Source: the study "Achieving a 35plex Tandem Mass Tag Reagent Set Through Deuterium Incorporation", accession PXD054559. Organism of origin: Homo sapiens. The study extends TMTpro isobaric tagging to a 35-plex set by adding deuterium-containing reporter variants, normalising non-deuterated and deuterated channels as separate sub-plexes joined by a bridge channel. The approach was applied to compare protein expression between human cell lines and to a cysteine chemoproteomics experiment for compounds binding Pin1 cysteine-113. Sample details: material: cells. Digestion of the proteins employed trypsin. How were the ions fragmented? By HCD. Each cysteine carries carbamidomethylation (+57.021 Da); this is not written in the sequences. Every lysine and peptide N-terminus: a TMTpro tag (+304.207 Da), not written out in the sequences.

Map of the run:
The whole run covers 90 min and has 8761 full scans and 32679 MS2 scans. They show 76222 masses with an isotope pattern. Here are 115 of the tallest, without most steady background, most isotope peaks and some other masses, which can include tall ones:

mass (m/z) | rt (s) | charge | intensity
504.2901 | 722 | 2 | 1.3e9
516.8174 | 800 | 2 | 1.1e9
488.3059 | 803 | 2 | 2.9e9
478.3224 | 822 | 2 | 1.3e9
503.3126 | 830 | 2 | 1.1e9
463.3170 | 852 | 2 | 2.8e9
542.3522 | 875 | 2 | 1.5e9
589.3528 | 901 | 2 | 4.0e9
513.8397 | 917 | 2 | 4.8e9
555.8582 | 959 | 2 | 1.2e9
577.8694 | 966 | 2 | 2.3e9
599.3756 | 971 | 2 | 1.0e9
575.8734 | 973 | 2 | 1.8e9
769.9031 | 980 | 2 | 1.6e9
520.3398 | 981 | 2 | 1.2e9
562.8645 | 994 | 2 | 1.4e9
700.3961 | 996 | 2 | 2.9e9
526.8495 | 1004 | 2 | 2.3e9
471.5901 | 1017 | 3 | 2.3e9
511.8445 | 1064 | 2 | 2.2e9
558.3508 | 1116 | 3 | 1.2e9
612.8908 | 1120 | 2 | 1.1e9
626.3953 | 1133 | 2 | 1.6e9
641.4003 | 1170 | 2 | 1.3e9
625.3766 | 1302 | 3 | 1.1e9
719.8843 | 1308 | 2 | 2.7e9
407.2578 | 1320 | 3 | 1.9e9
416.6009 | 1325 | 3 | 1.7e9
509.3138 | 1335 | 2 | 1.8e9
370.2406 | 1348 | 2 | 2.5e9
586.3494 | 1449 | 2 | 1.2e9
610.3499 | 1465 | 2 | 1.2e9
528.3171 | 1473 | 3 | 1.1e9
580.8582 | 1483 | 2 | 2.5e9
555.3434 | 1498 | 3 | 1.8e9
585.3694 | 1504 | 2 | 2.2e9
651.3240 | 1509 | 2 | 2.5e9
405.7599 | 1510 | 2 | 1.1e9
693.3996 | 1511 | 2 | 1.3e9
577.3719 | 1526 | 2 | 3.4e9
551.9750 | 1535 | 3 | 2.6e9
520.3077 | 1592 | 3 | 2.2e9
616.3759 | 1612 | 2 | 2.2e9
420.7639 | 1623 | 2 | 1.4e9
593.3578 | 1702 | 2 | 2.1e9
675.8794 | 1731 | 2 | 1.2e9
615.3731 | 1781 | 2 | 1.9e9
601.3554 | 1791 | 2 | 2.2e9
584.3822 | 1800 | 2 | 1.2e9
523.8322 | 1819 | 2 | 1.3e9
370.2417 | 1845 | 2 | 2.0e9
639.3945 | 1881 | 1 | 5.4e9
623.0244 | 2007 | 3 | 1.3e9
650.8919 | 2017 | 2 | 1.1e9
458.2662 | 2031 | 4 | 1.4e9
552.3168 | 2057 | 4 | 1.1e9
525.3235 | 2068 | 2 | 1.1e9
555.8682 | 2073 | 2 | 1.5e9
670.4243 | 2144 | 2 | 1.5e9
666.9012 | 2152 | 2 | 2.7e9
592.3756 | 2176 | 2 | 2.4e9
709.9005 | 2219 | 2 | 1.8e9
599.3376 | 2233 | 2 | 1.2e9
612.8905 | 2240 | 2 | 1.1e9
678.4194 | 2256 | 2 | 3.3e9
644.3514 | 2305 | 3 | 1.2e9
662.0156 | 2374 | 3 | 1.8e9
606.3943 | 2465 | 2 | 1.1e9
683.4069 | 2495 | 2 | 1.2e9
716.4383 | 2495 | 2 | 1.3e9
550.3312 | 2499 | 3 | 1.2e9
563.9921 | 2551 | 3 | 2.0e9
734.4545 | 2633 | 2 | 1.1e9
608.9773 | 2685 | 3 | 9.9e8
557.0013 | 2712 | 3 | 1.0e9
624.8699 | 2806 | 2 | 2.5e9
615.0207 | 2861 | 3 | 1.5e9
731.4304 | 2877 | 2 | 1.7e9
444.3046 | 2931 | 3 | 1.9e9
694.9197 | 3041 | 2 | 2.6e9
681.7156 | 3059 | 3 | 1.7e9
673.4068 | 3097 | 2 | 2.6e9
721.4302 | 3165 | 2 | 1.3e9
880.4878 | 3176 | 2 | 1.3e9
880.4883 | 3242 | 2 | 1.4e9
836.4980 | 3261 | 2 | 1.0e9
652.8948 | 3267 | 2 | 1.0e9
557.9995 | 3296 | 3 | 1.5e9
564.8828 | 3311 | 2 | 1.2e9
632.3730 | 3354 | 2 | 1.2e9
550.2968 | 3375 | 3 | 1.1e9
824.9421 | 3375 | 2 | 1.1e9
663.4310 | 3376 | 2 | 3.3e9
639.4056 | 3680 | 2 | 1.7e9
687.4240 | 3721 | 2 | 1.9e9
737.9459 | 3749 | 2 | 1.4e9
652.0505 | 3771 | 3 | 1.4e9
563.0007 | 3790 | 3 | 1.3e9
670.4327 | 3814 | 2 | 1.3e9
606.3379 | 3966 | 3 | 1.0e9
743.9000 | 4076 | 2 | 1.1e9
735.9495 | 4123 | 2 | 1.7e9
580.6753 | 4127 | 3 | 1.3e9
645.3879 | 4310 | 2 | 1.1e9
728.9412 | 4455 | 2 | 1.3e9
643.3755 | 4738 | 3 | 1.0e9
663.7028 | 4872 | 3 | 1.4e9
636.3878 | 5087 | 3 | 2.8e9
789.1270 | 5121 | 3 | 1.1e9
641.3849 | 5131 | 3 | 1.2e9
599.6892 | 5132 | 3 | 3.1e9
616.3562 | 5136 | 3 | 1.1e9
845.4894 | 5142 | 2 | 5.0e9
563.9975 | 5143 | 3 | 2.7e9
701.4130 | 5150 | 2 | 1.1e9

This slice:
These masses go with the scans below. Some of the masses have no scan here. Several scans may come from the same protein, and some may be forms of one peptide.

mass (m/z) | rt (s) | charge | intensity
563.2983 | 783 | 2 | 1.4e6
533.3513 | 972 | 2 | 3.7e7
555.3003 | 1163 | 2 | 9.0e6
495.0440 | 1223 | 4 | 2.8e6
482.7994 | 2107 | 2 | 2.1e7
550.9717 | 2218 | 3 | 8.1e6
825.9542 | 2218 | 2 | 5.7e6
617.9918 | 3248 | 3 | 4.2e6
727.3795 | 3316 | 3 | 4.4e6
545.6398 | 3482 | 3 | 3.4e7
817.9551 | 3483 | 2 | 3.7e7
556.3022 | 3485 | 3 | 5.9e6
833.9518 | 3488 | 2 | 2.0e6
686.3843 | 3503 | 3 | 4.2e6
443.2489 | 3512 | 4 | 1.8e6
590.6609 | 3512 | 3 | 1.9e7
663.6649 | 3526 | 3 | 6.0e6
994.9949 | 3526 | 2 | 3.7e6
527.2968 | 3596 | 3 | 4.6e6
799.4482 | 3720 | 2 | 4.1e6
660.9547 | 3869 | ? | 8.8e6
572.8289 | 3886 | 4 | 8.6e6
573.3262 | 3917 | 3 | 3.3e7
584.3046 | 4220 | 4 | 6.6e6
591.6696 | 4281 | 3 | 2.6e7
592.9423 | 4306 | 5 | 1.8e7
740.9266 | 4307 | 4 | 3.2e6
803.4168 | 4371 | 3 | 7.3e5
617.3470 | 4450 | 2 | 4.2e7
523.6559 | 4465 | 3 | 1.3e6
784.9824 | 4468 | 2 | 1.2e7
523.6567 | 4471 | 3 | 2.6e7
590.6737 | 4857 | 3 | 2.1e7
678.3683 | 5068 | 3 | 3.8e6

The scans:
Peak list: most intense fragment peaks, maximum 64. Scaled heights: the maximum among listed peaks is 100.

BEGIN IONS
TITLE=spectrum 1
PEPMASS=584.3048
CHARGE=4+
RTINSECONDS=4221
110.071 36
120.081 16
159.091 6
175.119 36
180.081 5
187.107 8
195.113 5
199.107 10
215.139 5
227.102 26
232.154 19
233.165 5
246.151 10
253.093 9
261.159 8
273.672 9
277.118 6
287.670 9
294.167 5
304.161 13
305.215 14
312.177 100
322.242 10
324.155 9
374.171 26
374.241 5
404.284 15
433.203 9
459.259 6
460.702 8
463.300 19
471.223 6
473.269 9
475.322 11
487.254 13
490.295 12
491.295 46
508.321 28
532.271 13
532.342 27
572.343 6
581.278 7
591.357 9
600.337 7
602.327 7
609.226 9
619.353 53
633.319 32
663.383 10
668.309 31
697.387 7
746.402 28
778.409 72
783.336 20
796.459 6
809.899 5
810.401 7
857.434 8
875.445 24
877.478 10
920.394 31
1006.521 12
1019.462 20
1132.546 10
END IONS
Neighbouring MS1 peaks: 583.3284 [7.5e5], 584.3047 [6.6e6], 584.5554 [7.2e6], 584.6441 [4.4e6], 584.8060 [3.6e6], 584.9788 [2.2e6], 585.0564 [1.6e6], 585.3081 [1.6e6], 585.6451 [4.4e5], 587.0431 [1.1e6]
Assignment: WQPPEFLLVHDSGPDHR
Confidence in the match: 0.99
Close rivals: n/a
From: Protein SON (SON, P18583)
Peak identities:
- 312.177: y2
- 619.353: b2
- 491.295: b1
- 175.119: y1
- 110.071: H immonium
- 920.394: y8
- 668.309: y6
- 227.102: int(PE)
- 374.171: int(PEF)
- 783.336: y7
- 1019.462: y9
- 463.300: a1
- 120.081: F immonium
- 305.215: cleaved tag
- 487.254: int(PEFL)
- 1132.546: y10
- 199.107: int(PE-CO)
- 591.357: a2
- 324.155: int(PPE)
- 253.093: int(HD)
- 261.159: int(FL)
- 460.702: y8²⁺
- 602.327: b2-NH3
- 810.401: y14²⁺ M+1
- 581.278: y5
- 697.387: int(PPEFLL)
- 600.337: int(PEFLL)
- 277.118: int(EF)
- 159.091: W immonium
- 471.223: int(PPEF)
- 294.167: y2-H2O
- 195.113: int(PP)
- 374.241: int(FLL)
- 233.165: int(FL-CO)
- 809.899: y14²⁺

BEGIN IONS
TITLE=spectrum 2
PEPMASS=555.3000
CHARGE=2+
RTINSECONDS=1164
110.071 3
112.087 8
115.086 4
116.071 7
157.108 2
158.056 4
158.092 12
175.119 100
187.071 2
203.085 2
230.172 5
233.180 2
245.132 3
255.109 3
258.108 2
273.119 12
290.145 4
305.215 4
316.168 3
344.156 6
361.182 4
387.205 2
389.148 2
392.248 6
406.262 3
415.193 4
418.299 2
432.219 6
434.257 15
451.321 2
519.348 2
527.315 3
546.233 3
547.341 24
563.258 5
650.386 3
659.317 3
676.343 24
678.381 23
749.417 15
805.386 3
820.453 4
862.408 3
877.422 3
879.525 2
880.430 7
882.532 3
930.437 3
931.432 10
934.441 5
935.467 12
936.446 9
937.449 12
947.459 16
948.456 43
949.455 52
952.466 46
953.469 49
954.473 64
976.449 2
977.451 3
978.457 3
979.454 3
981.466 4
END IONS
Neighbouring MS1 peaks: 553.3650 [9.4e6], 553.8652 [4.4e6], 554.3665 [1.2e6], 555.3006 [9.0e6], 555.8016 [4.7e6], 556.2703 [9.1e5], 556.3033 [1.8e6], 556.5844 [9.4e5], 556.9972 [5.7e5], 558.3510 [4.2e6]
Assignment: ELMAADR
Confidence in the match: 0.99
Close rivals: n/a
From: Caspase-2 (CASP2, P42575)
Peak identities:
- 175.119: y1
- 676.343: y6
- 547.341: b2
- 678.381: b3
- 749.417: b4
- 434.257: b1
- 158.092: y1-NH3
- 273.119: y2-NH3
- 112.087: R-NH3 immonium
- 432.219: y4
- 344.156: y3-NH3
- 563.258: y5
- 820.453: b5
- 290.145: y2
- 361.182: y3
- 305.215: cleaved tag
- 415.193: y4-NH3
- 659.317: y6-NH3
- 316.168: int(LMA)
- 245.132: int(LM)
- 406.262: a1
- 546.233: y5-NH3
- 650.386: a3
- 157.108: y1-H2O
- 258.108: int(AAD)
- 187.071: int(AD)
- 387.205: int(LMAA)
- 519.348: a2
- 389.148: int(MAAD)
- 203.085: int(MA)

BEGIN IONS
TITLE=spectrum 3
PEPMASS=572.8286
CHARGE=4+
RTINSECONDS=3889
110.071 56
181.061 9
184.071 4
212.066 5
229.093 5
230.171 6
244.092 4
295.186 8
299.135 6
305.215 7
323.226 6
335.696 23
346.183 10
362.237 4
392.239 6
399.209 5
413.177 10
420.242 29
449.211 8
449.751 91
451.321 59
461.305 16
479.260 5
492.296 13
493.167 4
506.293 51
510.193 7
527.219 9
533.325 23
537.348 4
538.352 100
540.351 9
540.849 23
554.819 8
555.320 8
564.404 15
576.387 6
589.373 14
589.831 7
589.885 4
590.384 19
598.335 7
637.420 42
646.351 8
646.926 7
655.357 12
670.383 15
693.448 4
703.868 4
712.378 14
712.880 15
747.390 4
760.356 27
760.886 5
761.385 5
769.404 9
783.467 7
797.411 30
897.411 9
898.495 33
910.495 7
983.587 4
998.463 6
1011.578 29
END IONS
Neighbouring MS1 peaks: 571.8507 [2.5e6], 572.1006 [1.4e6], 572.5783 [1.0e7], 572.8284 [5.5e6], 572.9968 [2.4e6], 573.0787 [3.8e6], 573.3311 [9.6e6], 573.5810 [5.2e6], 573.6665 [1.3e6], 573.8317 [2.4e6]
Assignment: DIHLDLPSNNNLVSK isolated at M+1
Confidence in the match: 0.99
Close rivals: n/a
From: Protein SON (SON, P18583)
Peak identities:
- 538.352: y2
- 449.751: b5²⁺
- 451.321: y1
- 110.071: H immonium
- 506.293: b6²⁺
- 637.420: y3
- 898.495: b5
- 1011.578: b6
- 420.242: b1
- 533.325: b2
- 335.696: b3²⁺
- 670.383: b3
- 712.880: b10²⁺ M+1
- 712.378: b10²⁺
- 655.357: b9²⁺
- 413.177: int(PSNN)
- 769.404: b11²⁺
- 527.219: int(PSNNN)
- 555.320: b7²⁺ M+1
- 646.351: b9-H2O²⁺
- 554.819: b7²⁺
- 783.467: b4
- 598.335: b8²⁺
- 305.215: cleaved tag
- 299.135: int(PSN)
- 392.239: b4²⁺
- 761.385: b11-NH3²⁺ M+1
- 229.093: int(NN)
- 760.886: b11-NH3²⁺
- 479.260: int(IHLD)
- 983.587: a6
- 703.868: b10-NH3²⁺

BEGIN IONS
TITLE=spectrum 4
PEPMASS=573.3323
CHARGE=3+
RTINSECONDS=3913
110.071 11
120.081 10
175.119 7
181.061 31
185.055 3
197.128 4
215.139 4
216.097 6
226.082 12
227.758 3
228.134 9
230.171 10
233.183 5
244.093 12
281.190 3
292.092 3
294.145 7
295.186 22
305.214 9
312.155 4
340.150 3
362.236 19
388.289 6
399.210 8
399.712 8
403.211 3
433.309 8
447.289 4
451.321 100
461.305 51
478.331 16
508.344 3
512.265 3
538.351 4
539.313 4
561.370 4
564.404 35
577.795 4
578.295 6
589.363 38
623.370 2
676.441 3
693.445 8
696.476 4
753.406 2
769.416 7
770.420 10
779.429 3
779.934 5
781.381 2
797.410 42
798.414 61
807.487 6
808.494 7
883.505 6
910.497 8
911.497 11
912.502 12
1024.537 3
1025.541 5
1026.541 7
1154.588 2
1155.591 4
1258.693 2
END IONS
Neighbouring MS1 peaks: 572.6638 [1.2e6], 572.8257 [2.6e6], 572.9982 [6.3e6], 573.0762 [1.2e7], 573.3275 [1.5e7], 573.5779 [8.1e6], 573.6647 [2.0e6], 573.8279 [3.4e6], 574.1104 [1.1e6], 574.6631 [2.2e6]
Assignment: unassigned

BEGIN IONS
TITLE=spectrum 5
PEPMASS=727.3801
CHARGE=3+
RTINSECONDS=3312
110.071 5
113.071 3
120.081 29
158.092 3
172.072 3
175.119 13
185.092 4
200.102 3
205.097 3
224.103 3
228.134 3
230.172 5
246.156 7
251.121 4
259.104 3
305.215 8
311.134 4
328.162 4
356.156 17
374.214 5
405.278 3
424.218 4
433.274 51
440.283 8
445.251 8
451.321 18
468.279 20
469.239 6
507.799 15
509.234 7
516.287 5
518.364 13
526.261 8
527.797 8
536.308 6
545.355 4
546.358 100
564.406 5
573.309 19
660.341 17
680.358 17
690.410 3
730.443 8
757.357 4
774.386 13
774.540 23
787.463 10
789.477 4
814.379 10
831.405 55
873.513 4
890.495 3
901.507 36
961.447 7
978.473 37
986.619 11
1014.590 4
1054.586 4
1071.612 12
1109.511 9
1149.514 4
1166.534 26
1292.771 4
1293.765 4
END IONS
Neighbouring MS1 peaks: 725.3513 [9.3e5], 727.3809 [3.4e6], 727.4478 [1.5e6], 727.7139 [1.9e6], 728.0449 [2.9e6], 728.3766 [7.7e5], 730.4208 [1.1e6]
Assignment: QIPSGNLGMFGNSGAAQAR
Confidence in the match: 0.99
Close rivals: n/a
From: Trinucleotide repeat-containing gene 6C protein (TNRC6C, Q9HCJ0)
Peak identities:
- 546.358: b2
- 831.405: y9
- 433.274: b1
- 978.473: y10
- 901.507: b6
- 120.081: F immonium
- 1166.534: y12
- 573.309: y6
- 660.341: y7
- 356.156: int(PSGN)
- 518.364: a2
- 175.119: y1
- 774.386: y8
- 1071.612: b8
- 814.379: y9-NH3
- 787.463: b5
- 1109.511: y11
- 526.261: int(PSGNLG)
- 305.215: cleaved tag
- 445.251: y4
- 730.443: b4
- 961.447: y10-NH3
- 246.156: y2
- 469.239: int(PSGNL)
- 516.287: y5
- 374.214: y3
- 1149.514: y12-NH3
- 185.092: int(PS)
- 1014.590: b7
- 757.357: y8-NH3
- 328.162: int(GAAQ)
- 873.513: a6
- 1054.586: b8-NH3
- 405.278: a1
- 158.092: y1-NH3
- 200.102: int(AQ)
- 228.134: int(NL)
- 259.104: int(SGN)
- 172.072: int(GN)
- 205.097: int(FG)

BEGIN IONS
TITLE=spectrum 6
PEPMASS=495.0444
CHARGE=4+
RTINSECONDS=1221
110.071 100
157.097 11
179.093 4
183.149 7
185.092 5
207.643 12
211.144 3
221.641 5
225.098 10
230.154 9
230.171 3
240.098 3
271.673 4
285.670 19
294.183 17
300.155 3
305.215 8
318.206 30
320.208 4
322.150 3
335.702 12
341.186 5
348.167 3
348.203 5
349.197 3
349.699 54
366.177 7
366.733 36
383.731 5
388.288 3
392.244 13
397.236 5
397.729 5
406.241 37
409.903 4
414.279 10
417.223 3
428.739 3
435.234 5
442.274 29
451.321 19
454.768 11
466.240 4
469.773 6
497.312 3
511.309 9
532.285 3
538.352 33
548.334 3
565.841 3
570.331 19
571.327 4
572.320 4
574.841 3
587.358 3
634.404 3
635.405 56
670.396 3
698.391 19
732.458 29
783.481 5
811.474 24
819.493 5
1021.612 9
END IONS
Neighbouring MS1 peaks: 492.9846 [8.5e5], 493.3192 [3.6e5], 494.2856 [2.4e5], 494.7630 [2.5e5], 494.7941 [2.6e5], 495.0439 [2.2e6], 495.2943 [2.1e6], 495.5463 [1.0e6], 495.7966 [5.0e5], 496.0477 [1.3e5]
Assignment: HQQIPLHSPPSK
Confidence in the match: 0.99
Close rivals: n/a
From: Polyhomeotic-like protein 3 (PHC3, Q8NDX5)
Peak identities:
- 110.071: H immonium
- 635.405: y3
- 349.699: b3²⁺
- 406.241: b4²⁺
- 366.733: y4²⁺
- 538.352: y2
- 318.206: y3²⁺
- 732.458: y4
- 442.274: b1
- 811.474: b4
- 698.391: b3
- 570.331: b2
- 285.670: b2²⁺
- 451.321: y1
- 454.768: b5²⁺
- 157.097: int(SP-CO)
- 225.098: int(HS)
- 414.279: a1
- 1021.612: b6
- 511.309: b6²⁺
- 305.215: cleaved tag
- 183.149: int(IP-CO)
- 469.773: y6-H2O²⁺
- 341.186: b3-NH3²⁺
- 435.234: int(PLHS)
- 221.641: b1²⁺
- 783.481: a4
- 819.493: y5
- 185.092: int(SP)
- 397.729: b4-NH3²⁺
- 397.236: b4-H2O²⁺
- 348.203: int(PLH)
- 571.327: b7-NH3²⁺
- 670.396: a3
- 574.841: y8-H2O²⁺
- 322.150: int(HSP)
- 532.285: int(PLHSP)
- 211.144: int(IP)

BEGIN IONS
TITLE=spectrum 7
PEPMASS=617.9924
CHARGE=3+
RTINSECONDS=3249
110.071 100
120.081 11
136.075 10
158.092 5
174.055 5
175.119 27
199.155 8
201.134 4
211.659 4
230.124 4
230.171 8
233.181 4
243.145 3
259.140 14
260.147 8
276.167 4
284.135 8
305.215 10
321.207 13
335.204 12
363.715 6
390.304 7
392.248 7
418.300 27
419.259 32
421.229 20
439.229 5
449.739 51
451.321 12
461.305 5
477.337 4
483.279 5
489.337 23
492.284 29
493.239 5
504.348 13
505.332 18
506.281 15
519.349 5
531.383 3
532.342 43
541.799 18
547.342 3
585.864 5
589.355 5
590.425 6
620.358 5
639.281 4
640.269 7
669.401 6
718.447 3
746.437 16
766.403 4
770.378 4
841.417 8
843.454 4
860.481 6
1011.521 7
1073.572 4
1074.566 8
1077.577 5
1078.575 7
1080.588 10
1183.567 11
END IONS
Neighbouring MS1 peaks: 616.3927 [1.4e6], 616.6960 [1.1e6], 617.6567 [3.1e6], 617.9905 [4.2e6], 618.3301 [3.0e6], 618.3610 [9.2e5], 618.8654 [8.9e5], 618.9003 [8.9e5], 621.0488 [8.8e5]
Assignment: NLHGDGIALW(+31.99)YTR
Confidence in the match: 0.90
Close rivals: n/a
From: Vesicular integral-membrane protein VIP36 (LMAN2, Q12907)
Peak identities:
- 110.071: H immonium
- 449.739: b6²⁺
- 532.342: b2
- 419.259: b1
- 175.119: y1
- 421.229: b5²⁺
- 541.799: b8²⁺
- 506.281: b7²⁺
- 259.140: y2-NH3
- 504.348: a2
- 335.204: b3²⁺
- 1183.567: y10
- 136.075: Y immonium
- 305.215: cleaved tag
- 841.417: y6
- 1011.521: y8
- 640.269: y4-NH3
- 669.401: b3
- 363.715: b4²⁺
- 439.229: y3
- 158.092: y1-NH3
- 276.167: y2
- 770.378: y5

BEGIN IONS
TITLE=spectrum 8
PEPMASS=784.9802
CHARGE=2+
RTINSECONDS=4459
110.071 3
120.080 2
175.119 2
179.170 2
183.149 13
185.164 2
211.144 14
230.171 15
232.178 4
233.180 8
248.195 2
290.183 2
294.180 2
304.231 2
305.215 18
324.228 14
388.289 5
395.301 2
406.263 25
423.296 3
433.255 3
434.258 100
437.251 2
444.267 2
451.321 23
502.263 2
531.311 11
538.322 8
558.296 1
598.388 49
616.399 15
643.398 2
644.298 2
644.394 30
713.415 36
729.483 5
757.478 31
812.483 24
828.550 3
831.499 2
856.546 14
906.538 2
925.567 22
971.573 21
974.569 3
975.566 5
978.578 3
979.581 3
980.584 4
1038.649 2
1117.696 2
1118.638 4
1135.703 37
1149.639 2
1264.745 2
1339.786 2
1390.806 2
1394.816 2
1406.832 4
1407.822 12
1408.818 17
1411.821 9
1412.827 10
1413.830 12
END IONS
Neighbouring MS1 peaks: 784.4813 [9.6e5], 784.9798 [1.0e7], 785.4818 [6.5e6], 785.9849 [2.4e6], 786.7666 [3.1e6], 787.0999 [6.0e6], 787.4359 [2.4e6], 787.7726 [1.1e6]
Assignment: EPILVDFK
Confidence in the match: 0.99
Close rivals: n/a
From: Protein SON (SON, P18583)
Peak identities:
- 434.258: b1
- 598.388: y2
- 1135.703: y7
- 713.415: y3
- 757.478: b4
- 644.394: b3
- 406.263: a1
- 812.483: y4
- 451.321: y1
- 925.567: y5
- 971.573: b6
- 305.215: cleaved tag
- 616.399: a3
- 324.228: int(PIL)
- 856.546: b5
- 211.144: int(PI)
- 183.149: int(PI-CO)
- 531.311: b2
- 538.322: int(PILVD)
- 729.483: a4
- 1118.638: b7
- 423.296: int(PILV)
- 828.550: a5
- 1038.649: y6
- 1117.696: y7-H2O
- 120.080: F immonium

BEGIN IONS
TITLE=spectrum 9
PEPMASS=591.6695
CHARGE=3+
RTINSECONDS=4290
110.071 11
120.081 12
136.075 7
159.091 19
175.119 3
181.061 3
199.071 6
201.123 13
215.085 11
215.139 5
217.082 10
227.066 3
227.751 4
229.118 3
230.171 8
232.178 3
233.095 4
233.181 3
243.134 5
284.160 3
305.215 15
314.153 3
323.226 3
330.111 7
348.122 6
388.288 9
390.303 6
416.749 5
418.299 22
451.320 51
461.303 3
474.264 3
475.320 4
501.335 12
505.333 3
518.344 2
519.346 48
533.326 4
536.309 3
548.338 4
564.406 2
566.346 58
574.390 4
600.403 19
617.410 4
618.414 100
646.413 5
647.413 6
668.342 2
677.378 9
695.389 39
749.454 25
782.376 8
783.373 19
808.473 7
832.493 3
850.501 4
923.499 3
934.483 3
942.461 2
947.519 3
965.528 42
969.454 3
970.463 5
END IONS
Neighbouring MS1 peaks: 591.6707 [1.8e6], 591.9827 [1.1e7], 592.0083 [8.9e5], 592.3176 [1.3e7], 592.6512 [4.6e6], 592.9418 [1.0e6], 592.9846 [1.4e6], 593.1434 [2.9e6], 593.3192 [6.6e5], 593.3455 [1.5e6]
Assignment: LTVMTDLEDK
Confidence in the match: 0.99
Close rivals: n/a
From: Vesicular integral-membrane protein VIP36 (LMAN2, Q12907)
Peak identities:
- 618.414: b3
- 566.346: y2
- 451.320: y1
- 519.346: b2
- 965.528: b6
- 695.389: y3
- 749.454: b4
- 418.299: b1
- 600.403: b3-H2O
- 305.215: cleaved tag
- 201.123: int(TV)
- 501.335: b2-H2O
- 215.085: int(MT-H2O)
- 217.082: int(TD)
- 677.378: y3-H2O
- 808.473: y4
- 330.111: int(MTD-H2O)
- 199.071: int(TD-H2O)
- 348.122: int(MTD)
- 390.303: a1
- 215.139: int(LE-CO)
- 243.134: int(LE)
- 233.095: int(MT)
- 548.338: y2-H2O
- 850.501: b5
- 947.519: b6-H2O
- 923.499: y5
- 229.118: int(DL)
- 832.493: b5-H2O

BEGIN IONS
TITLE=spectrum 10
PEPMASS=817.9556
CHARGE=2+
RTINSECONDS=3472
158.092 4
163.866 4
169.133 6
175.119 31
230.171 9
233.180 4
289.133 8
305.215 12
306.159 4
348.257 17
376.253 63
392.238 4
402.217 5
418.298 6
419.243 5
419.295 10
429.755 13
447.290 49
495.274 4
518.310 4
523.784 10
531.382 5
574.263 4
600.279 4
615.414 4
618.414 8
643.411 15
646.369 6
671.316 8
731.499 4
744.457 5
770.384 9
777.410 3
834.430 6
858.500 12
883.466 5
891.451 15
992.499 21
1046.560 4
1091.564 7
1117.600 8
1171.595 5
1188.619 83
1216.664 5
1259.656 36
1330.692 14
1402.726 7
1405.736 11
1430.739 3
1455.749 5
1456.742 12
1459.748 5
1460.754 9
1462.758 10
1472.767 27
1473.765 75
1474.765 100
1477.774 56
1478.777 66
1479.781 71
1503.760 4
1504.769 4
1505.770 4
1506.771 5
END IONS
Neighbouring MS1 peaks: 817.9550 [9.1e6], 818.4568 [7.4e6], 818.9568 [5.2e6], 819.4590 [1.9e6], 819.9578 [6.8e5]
Assignment: AAPVTGGMGAVLMR
Confidence in the match: 0.99
Close rivals: n/a
From: Protein SON (SON, P18583)
Peak identities:
- 1188.619: y12
- 376.253: b1
- 447.290: b2
- 1259.656: y13
- 175.119: y1
- 992.499: y10
- 348.257: a1
- 891.451: y9
- 643.411: b4
- 305.215: cleaved tag
- 858.500: b7
- 419.295: a2
- 289.133: y2-NH3
- 1117.600: b10
- 1091.564: y11
- 646.369: y6
- 834.430: y8
- 744.457: b5
- 1216.664: b11
- 1171.595: y12-NH3
- 419.243: y3
- 402.217: y3-NH3
- 306.159: y2
- 518.310: y4
- 1046.560: b9
- 615.414: a4
- 158.092: y1-NH3
- 777.410: y7

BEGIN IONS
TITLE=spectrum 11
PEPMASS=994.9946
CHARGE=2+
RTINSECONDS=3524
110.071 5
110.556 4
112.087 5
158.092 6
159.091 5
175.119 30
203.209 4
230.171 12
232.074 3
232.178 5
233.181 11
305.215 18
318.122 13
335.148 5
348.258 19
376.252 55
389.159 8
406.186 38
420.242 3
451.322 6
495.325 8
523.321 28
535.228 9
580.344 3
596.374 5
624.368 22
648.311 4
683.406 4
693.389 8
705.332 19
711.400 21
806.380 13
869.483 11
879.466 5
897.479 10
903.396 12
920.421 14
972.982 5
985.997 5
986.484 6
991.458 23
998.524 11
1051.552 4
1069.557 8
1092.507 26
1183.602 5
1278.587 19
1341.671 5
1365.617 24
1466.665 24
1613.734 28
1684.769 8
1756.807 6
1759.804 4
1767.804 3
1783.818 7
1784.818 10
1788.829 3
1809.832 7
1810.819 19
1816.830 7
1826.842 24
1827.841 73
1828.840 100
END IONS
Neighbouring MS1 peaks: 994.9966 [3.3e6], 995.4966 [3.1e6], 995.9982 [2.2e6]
Assignment: AFTSWTANTGIEACR
Confidence in the match: 0.99
Close rivals: n/a
From: Peroxisomal acyl-coenzyme A oxidase 1 (ACOX1, Q15067)
Peak identities:
- 376.252: b1
- 406.186: y3
- 175.119: y1
- 1613.734: y14
- 523.321: b2
- 1092.507: y10
- 1466.665: y13
- 1365.617: y12
- 991.458: y9
- 624.368: b3
- 711.400: b4
- 1278.587: y11
- 348.258: a1
- 705.332: y6
- 305.215: cleaved tag
- 920.421: y8
- 318.122: y2-NH3
- 806.380: y7
- 903.396: y8-NH3
- 869.483: a5
- 998.524: b6
- 897.479: b5
- 535.228: y4
- 495.325: a2
- 389.159: y3-NH3
- 693.389: b4-H2O
- 1069.557: b7
- 986.484: prec-NH3²⁺
- 158.092: y1-NH3
- 159.091: W immonium
- 112.087: R-NH3 immonium
- 596.374: a3
- 1183.602: b8
- 879.466: b5-H2O
- 335.148: y2
- 1341.671: b10
- 1051.552: b7-H2O
- 648.311: y5
- 683.406: a4
- 232.074: int(AC)

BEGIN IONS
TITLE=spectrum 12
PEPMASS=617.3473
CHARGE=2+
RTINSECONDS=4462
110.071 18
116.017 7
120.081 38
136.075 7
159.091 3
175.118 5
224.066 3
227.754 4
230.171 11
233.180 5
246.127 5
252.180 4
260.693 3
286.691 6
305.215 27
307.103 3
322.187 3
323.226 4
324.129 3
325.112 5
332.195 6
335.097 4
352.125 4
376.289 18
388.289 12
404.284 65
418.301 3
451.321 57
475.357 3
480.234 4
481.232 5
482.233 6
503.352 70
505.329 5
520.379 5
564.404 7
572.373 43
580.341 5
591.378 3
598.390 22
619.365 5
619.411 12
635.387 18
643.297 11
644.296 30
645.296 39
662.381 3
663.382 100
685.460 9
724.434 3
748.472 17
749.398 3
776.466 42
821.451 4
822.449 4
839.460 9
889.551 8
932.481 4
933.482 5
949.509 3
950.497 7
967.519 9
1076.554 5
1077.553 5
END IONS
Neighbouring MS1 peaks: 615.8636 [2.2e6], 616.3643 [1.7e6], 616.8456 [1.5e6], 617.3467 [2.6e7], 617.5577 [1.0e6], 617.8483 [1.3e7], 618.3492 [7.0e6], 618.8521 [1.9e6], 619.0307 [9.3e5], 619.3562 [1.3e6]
Assignment: none found

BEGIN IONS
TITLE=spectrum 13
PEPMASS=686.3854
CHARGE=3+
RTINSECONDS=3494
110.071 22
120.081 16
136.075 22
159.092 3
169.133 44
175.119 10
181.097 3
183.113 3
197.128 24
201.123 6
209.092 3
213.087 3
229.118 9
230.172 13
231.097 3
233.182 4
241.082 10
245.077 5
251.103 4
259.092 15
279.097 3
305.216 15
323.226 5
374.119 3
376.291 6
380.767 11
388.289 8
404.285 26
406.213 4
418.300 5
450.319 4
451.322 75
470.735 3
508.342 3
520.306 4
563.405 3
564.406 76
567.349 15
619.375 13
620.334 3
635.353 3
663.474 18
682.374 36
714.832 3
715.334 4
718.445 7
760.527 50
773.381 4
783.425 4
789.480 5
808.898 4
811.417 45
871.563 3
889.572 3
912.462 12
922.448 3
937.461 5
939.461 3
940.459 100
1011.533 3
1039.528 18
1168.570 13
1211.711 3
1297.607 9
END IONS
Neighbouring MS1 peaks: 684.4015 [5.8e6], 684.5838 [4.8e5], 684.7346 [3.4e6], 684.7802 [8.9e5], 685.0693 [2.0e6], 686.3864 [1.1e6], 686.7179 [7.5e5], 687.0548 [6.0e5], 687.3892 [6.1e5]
Assignment: VYDEEVEEPVLK
Confidence in the match: 0.99
Close rivals: n/a
From: WASH complex subunit 2A (WASHC2A, Q641Q2) (or a close relative)
Peak identities:
- 940.459: b5
- 564.406: y2
- 451.322: y1
- 760.527: y4
- 811.417: b4
- 169.133: int(PV-CO)
- 682.374: b3
- 404.285: b1
- 197.128: int(PV)
- 136.075: Y immonium
- 1039.528: b6
- 663.474: y3
- 259.092: int(EE)
- 305.216: cleaved tag
- 567.349: b2
- 1168.570: b7
- 912.462: a5
- 380.767: y4²⁺
- 241.082: int(EE-H2O)
- 229.118: int(EV)
- 1297.607: b8
- 376.291: a1
- 201.123: int(EV-CO)
- 245.077: int(DE)
- 251.103: int(YD-CO)
- 783.425: a4
- 871.563: y5-H2O
- 1011.533: a6
- 231.097: int(EE-CO)
- 374.119: int(DEE)
- 889.572: y5
- 922.448: b5-H2O
- 279.097: int(YD)

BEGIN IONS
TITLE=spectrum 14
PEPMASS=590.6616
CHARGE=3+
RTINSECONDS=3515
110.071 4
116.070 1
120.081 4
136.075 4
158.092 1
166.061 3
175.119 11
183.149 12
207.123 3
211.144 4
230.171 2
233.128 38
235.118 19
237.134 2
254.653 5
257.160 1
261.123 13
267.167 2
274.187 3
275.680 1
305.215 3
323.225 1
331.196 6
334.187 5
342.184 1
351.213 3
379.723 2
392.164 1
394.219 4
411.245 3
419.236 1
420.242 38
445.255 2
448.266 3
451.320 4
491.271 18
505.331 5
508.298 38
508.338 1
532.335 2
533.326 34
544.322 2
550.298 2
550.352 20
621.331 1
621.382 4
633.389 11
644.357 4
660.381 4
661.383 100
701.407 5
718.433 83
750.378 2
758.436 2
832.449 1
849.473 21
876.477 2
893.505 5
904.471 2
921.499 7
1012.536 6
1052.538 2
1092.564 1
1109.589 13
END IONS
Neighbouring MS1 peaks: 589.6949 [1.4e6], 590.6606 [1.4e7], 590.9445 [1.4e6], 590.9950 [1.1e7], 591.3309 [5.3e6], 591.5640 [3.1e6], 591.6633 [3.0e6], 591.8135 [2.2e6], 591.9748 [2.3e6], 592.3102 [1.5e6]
Assignment: DLQPYMPIPHVR
Confidence in the match: 0.99
Close rivals: n/a
From: Inner nuclear membrane protein Man1 (LEMD3, Q9Y2U8)
Peak identities:
- 661.383: b3
- 718.433: y6
- 508.298: y4
- 233.128: int(PY-CO)
- 420.242: b1
- 533.326: b2
- 849.473: y7
- 235.118: int(PH)
- 491.271: y4-NH3
- 261.123: int(PY)
- 1109.589: y9
- 183.149: int(PI-CO)
- 633.389: a3
- 175.119: y1
- 921.499: b5
- 1012.536: y8
- 254.653: y4²⁺
- 505.331: a2
- 701.407: y6-NH3
- 893.505: a5
- 334.187: int(PHV)
- 136.075: Y immonium
- 644.357: b3-NH3
- 110.071: H immonium
- 394.219: y3-NH3
- 211.144: int(PI)
- 621.382: y5
- 274.187: y2
- 411.245: y3
- 207.123: int(PH-CO)
- 305.215: cleaved tag
- 904.471: b5-NH3
- 758.436: b4
- 237.134: int(HV)
- 544.322: int(PIPHV)
- 445.255: int(PIPH)
- 1052.538: b6
- 392.164: int(PYM)
- 342.184: int(MPI)
- 257.160: y2-NH3
- 832.449: y7-NH3
- 158.092: y1-NH3
- 1092.564: y9-NH3

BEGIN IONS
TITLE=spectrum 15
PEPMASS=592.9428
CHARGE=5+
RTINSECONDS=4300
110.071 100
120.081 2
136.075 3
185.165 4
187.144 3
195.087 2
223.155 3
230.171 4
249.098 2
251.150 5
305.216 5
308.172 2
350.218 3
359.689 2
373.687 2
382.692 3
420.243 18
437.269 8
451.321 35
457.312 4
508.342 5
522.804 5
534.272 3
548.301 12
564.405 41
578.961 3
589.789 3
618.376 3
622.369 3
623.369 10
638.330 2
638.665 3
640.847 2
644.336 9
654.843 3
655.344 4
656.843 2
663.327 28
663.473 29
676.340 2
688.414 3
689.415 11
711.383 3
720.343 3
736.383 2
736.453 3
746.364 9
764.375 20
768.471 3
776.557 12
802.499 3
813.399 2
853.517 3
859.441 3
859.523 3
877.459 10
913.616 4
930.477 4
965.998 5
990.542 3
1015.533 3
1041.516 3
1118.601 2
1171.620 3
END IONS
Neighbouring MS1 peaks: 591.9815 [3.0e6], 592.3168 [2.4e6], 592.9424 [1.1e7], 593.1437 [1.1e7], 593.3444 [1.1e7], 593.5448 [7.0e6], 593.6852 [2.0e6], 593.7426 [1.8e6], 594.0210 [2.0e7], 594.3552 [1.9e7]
Assignment: DQDTLIQHGIHDGLTVHLVIK
Confidence in the match: 0.99
Close rivals: n/a
From: Ubiquilin-2 (UBQLN2, Q9UHD9)
Peak identities:
- 110.071: H immonium
- 564.405: y2
- 451.321: y1
- 663.473: y3
- 663.327: b3
- 764.375: b4
- 420.243: b1
- 776.557: y4
- 548.301: b2
- 877.459: b5
- 746.364: b4-H2O
- 965.998: b15-H2O²⁺
- 305.216: cleaved tag
- 251.150: int(IH)
- 913.616: y5
- 457.312: y5²⁺
- 853.517: y13²⁺
- 768.471: y11²⁺
- 578.961: b13³⁺
- 990.542: b6
- 223.155: int(IH-CO)
- 350.218: int(VHL)
- 859.441: b5-H2O
- 1015.533: b16-H2O²⁺
- 656.843: b9²⁺
- 736.383: a4
- 308.172: int(HGI)
- 195.087: int(HG)
- 1118.601: b7

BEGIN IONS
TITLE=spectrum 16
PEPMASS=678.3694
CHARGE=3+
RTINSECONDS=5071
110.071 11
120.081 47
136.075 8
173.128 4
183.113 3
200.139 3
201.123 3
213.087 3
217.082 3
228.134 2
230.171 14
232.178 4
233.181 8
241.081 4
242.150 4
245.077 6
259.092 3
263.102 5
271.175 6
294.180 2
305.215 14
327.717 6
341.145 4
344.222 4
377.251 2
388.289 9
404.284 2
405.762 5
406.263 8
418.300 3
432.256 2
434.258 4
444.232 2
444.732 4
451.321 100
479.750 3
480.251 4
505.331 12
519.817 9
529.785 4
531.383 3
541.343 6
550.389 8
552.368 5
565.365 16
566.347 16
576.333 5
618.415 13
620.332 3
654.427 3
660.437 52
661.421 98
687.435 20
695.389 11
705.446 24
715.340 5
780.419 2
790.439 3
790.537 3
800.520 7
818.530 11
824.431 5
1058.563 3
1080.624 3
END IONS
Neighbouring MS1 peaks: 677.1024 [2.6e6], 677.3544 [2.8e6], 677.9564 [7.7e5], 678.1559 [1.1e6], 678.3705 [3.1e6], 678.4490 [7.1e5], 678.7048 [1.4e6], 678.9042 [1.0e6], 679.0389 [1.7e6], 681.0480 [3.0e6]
Assignment: TVLSLFDEEEDK
Confidence in the match: 0.99
Close rivals: n/a
From: WASH complex subunit 2A (WASHC2A, Q641Q2) (or a close relative)
Peak identities:
- 451.321: y1
- 120.081: F immonium
- 705.446: b4
- 687.435: b4-H2O
- 566.347: y2
- 305.215: cleaved tag
- 618.415: b3
- 505.331: b2
- 818.530: b5
- 695.389: y3
- 406.263: b1
- 800.520: b5-H2O
- 245.077: int(DE)
- 824.431: y4
- 263.102: int(FD)
- 241.081: int(EE-H2O)
- 173.128: int(LS-CO)
- 217.082: int(DE-CO)
- 201.123: int(LS)
- 1080.624: b7
- 790.537: a5
- 259.092: int(EE)
- 183.113: int(LS-H2O)

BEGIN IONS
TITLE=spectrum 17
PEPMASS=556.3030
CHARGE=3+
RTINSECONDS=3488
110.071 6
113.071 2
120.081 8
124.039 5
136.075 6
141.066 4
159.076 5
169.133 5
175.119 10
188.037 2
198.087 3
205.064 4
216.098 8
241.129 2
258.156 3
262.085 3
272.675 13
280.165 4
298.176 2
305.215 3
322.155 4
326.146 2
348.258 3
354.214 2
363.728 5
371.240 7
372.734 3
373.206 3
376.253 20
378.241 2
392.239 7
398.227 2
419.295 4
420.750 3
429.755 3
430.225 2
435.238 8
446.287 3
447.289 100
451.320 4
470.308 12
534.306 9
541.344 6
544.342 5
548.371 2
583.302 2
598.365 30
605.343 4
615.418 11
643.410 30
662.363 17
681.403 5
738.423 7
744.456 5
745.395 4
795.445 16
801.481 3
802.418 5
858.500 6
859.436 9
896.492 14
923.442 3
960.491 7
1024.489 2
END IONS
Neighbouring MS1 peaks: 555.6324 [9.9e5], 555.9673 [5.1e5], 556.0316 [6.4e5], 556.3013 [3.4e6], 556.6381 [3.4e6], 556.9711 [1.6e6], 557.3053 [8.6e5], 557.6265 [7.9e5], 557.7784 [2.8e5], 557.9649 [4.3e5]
Relative to scan 10, the neutral mass is about 31.99 Da heavier. The peaks in common include that scan's b1, b2, b4, b5, b7 and y1. Moved by the same mass: that scan's y9 to 923.442, y10 to 1024.489.
Assignment: AAPVTGGM(+15.99)GAVLM(+15.99)R
Confidence in the match: 0.99
Close rivals: n/a
From: Protein SON (SON, P18583)
Peak identities:
- 447.289: b2
- 643.410: b4
- 598.365: y6-CH4SO
- 376.253: b1
- 662.363: y6
- 470.308: y4-CH4SO
- 615.418: a4
- 175.119: y1
- 534.306: y4
- 435.238: y3
- 216.098: int(TGG)
- 960.491: y10-CH4SO
- 371.240: y3-CH4SO
- 541.344: y5-CH4SO
- 858.500: b7
- 544.342: b3
- 744.456: b5
- 802.418: y8-CH4SO
- 159.076: int(TG)
- 141.066: int(TG-H2O)
- 605.343: y5
- 205.064: int(GM(+15.99))
- 280.165: int(PVT-H2O)
- 419.295: a2
- 322.155: y2
- 258.156: y2-CH4SO
- 348.258: a1
- 305.215: cleaved tag
- 923.442: y9
- 262.085: int(GGM(+15.99))
- 198.087: int(TGG-H2O)
- 801.481: b6
- 298.176: int(PVT)
- 1024.489: y10

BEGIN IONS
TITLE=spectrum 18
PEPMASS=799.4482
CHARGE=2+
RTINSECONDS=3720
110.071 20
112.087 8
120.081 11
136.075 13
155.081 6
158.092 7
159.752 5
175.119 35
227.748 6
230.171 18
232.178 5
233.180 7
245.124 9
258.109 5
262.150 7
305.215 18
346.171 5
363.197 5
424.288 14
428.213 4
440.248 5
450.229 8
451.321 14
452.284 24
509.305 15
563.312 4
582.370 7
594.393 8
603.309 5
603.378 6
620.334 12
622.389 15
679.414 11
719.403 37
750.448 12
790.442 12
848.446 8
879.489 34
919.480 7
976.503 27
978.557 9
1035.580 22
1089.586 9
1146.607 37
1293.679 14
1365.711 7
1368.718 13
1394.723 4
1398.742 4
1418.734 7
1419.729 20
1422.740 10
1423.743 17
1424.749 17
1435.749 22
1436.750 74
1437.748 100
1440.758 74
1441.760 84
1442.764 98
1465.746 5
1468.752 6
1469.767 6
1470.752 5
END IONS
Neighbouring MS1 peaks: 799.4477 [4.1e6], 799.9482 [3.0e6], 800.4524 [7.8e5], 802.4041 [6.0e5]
Assignment: FGLGAEVGISTSR
Confidence in the match: 0.99
Close rivals: n/a
From: Delta-1-pyrroline-5-carboxylate synthase (ALDH18A1, P54886)
Peak identities:
- 1146.607: y12
- 719.403: y7
- 175.119: y1
- 879.489: b6
- 976.503: y10
- 452.284: b1
- 1035.580: b8
- 305.215: cleaved tag
- 622.389: b3
- 509.305: b2
- 424.288: a1
- 620.334: y6
- 790.442: prec-H2O²⁺
- 750.448: b5
- 120.081: F immonium
- 679.414: b4
- 245.124: y2-NH3
- 978.557: b7
- 1089.586: y11
- 450.229: y4
- 848.446: y8
- 112.087: R-NH3 immonium
- 594.393: a3
- 262.150: y2
- 158.092: y1-NH3
- 919.480: y9
- 346.171: y3-NH3
- 603.309: y6-NH3
- 363.197: y3
- 258.109: int(GAE)
- 563.312: y5

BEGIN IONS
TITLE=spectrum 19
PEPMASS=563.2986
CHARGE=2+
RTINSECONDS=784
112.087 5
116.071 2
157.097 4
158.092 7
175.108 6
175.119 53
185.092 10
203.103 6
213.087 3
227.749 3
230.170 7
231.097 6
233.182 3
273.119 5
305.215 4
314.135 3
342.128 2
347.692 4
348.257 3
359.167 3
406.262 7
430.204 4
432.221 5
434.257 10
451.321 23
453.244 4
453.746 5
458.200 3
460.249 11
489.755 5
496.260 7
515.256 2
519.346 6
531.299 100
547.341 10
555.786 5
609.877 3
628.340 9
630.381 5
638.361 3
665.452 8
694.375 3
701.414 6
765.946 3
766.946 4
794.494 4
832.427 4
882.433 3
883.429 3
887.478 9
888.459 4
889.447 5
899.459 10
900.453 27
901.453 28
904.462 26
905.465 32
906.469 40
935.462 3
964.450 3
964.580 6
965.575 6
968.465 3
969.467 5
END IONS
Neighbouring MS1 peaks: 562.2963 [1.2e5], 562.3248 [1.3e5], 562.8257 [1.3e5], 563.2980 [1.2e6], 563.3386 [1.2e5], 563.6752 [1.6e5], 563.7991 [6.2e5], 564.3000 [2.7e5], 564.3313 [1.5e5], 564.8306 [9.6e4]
Compared with scan 2, the neutral mass is about 16.00 Da heavier. The peaks in common include that scan's b1, b2, y1 and y4. Moved by the same mass: scan 2's b3 to 694.375.
Assignment: ELM(+15.99)AADR
Confidence in the match: 0.95
Close rivals: n/a
From: Caspase-2 (CASP2, P42575)
Peak identities:
- 531.299: prec-CH4SO²⁺
- 175.119: y1
- 434.257: b1
- 547.341: b2
- 628.340: y6-CH4SO
- 887.478: b6-CH4SO
- 158.092: y1-NH3
- 406.262: a1
- 701.414: b4-CH4SO
- 519.346: a2
- 273.119: y2-NH3
- 432.221: y4
- 630.381: b3-CH4SO
- 112.087: R-NH3 immonium
- 305.215: cleaved tag
- 694.375: b3
- 515.256: y5-CH4SO

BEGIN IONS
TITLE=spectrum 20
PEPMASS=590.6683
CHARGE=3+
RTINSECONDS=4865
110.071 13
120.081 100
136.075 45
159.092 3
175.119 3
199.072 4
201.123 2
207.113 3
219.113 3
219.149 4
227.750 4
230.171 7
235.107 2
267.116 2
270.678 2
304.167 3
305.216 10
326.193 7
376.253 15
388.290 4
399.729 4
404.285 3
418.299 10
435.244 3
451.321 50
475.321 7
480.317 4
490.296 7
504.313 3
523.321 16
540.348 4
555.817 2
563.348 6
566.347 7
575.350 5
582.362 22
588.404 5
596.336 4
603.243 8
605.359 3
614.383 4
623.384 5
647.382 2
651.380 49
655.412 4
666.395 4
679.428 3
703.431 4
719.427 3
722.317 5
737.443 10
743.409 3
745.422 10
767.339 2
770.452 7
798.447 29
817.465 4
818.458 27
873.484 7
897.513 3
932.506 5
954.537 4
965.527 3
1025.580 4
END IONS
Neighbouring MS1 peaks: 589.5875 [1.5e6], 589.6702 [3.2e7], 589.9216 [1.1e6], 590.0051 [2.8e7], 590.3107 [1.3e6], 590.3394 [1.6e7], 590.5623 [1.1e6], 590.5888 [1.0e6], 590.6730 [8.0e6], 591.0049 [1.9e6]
Assignment: AFQFVGAYMK
Confidence in the match: 0.99
Close rivals: n/a
From: Peroxisomal acyl-coenzyme A oxidase 1 (ACOX1, Q15067)
Peak identities:
- 120.081: F immonium
- 451.321: y1
- 651.380: b3
- 136.075: Y immonium
- 798.447: b4
- 582.362: y2
- 523.321: b2
- 376.253: b1
- 745.422: y3
- 305.216: cleaved tag
- 873.484: y5
- 770.452: a4
- 623.384: a3
- 954.537: b6
- 1025.580: b7
- 207.113: int(AY-CO)
- 897.513: b5
- 304.167: int(FVG)
- 235.107: int(AY)

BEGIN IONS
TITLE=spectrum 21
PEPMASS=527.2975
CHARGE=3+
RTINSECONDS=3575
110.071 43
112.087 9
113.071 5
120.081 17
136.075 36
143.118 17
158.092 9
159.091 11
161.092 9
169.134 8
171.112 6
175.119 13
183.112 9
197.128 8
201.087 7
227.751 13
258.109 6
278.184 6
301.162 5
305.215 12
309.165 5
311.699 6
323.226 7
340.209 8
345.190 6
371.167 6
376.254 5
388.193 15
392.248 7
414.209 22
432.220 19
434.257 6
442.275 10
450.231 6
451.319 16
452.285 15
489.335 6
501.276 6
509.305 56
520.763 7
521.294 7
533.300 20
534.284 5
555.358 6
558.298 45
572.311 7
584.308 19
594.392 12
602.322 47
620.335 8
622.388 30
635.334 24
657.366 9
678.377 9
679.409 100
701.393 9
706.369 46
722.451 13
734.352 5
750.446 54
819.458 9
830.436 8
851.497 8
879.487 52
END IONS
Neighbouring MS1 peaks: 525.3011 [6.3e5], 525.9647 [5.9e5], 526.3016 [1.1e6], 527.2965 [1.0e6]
Assignment: none found

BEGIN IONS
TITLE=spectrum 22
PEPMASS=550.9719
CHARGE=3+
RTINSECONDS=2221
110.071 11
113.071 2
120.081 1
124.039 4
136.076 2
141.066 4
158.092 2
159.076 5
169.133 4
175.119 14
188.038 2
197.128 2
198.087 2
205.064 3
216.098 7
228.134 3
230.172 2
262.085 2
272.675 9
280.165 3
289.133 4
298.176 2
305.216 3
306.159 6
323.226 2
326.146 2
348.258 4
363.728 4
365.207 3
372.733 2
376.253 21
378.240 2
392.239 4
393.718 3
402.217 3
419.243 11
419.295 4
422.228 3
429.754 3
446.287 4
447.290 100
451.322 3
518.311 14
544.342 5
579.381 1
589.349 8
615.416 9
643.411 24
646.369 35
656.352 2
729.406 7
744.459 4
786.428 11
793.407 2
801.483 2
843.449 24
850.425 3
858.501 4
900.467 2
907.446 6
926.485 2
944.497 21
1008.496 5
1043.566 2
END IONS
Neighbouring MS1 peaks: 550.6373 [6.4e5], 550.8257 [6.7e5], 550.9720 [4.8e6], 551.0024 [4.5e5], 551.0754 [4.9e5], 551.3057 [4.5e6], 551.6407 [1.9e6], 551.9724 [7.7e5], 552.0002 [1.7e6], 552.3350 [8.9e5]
Against scan 17, this peptide measures about 15.99 Da lighter. The peaks in common include that scan's b1, b2, b3, b4, b5, b6, b7 and y1. Shifted by that mass: scan 17's y2 to 306.159, y3 to 419.243, y4 to 518.311, y5 to 589.349, y6 to 646.369.
Assignment: AAPVTGGM(+15.99)GAVLMR
Confidence in the match: 0.99
Close rivals: n/a
From: Protein SON (SON, P18583)
Peak identities:
- 447.290: b2
- 646.369: y6
- 643.411: b4
- 843.449: y9-CH4SO
- 376.253: b1
- 944.497: y10-CH4SO
- 175.119: y1
- 518.311: y4
- 786.428: y8-CH4SO
- 419.243: y3
- 615.416: a4
- 589.349: y5
- 729.406: y7-CH4SO
- 216.098: int(TGG)
- 306.159: y2
- 907.446: y9
- 544.342: b3
- 159.076: int(TG)
- 1008.496: y10
- 169.133: int(PV-CO)
- 289.133: y2-NH3
- 419.295: a2
- 858.501: b7
- 348.258: a1
- 141.066: int(TG-H2O)
- 744.459: b5
- 205.064: int(GM(+15.99))
- 280.165: int(PVT-H2O)
- 402.217: y3-NH3
- 850.425: y8
- 305.216: cleaved tag
- 228.134: int(GAV)
- 262.085: int(GGM(+15.99))
- 198.087: int(TGG-H2O)
- 793.407: y7
- 158.092: y1-NH3
- 801.483: b6
- 1043.566: y11-CH4SO
- 298.176: int(PVT)
- 197.128: int(PV)

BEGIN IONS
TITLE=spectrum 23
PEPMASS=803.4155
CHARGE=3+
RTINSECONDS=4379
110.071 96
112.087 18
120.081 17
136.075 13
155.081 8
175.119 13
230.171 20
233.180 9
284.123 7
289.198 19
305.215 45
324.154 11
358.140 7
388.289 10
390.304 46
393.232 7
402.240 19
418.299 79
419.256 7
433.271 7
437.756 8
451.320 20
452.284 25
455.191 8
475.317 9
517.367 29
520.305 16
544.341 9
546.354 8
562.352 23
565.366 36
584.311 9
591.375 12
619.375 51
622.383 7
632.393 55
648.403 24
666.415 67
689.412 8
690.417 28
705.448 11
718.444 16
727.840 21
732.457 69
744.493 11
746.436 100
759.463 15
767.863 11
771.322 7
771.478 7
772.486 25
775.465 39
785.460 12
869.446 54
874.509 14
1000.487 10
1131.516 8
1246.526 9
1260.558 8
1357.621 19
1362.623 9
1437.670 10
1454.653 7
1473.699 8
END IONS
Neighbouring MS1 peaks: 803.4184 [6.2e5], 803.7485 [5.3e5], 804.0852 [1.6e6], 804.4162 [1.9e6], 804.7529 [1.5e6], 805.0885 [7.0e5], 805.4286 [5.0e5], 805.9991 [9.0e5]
Assignment: unidentified

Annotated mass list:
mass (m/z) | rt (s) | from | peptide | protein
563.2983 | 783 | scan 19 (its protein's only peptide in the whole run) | ELM(+15.99)AADR | CASP2 (rests on one peptide)
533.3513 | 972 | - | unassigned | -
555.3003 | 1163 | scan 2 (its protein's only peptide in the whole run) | ELMAADR | CASP2 (rests on one peptide)
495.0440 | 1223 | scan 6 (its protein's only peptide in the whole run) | HQQIPLHSPPSK | PHC3 (rests on one peptide)
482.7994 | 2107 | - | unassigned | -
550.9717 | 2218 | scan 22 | AAPVTGGM(+15.99)GAVLMR | SON
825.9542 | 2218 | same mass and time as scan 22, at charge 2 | AAPVTGGM(+15.99)GAVLMR | SON
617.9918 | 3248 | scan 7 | NLHGDGIALW(+31.99)YTR | LMAN2
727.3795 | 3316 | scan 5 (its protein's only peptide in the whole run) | QIPSGNLGMFGNSGAAQAR | TNRC6C (rests on one peptide)
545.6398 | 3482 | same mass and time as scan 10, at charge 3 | AAPVTGGMGAVLMR | SON
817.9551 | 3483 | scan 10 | AAPVTGGMGAVLMR | SON
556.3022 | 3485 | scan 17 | AAPVTGGM(+15.99)GAVLM(+15.99)R | SON
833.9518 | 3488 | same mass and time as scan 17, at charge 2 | AAPVTGGM(+15.99)GAVLM(+15.99)R | SON
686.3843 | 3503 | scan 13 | VYDEEVEEPVLK | WASHC2A (or a close relative)
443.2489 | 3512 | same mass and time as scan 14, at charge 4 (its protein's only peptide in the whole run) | DLQPYMPIPHVR | LEMD3 (rests on one peptide)
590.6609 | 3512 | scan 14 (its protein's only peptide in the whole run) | DLQPYMPIPHVR | LEMD3 (rests on one peptide)
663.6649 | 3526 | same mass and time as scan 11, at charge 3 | AFTSWTANTGIEACR | ACOX1
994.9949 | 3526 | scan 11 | AFTSWTANTGIEACR | ACOX1
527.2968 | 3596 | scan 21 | unassigned | -
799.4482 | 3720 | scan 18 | FGLGAEVGISTSR | ALDH18A1
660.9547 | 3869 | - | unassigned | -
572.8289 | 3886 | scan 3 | DIHLDLPSNNNLVSK isolated at M+1 | SON
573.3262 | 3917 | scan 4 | unassigned | -
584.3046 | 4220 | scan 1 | WQPPEFLLVHDSGPDHR | SON
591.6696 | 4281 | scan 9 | LTVMTDLEDK | LMAN2
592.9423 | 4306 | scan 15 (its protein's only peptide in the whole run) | DQDTLIQHGIHDGLTVHLVIK | UBQLN2 (rests on one peptide)
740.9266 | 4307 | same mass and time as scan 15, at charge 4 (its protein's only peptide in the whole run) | DQDTLIQHGIHDGLTVHLVIK | UBQLN2 (rests on one peptide)
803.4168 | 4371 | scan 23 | unassigned | -
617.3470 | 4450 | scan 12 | unassigned | -
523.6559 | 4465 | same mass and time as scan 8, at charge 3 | EPILVDFK | SON
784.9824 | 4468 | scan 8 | EPILVDFK | SON
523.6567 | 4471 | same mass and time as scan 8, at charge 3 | EPILVDFK | SON
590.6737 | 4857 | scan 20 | AFQFVGAYMK | ACOX1
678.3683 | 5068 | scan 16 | TVLSLFDEEEDK | WASHC2A (or a close relative)

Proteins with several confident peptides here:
- Scans 1, 3, 8, 10, 17 and 22: 4 peptides of Protein SON (SON, P18583). These scans cover residues 1663-1677, 2301-2314, 2333-2340 and 2385-2401 of its 2426 residues.
- Scans 7 and 9: 2 peptides of Vesicular integral-membrane protein VIP36 (LMAN2, Q12907). These scans cover residues 127-139 and 224-233 of its 356 residues.
- Scans 11 and 20: 2 peptides of Peroxisomal acyl-coenzyme A oxidase 1 (ACOX1, Q15067). These scans cover residues 340-349 and 379-393 of its 660 residues.
- Scans 13 and 16: 2 peptides of WASH complex subunit 2A (WASHC2A, Q641Q2). These scans cover residues 99-110 and 799-810 of its 1341 residues. Each could also come from a close relative.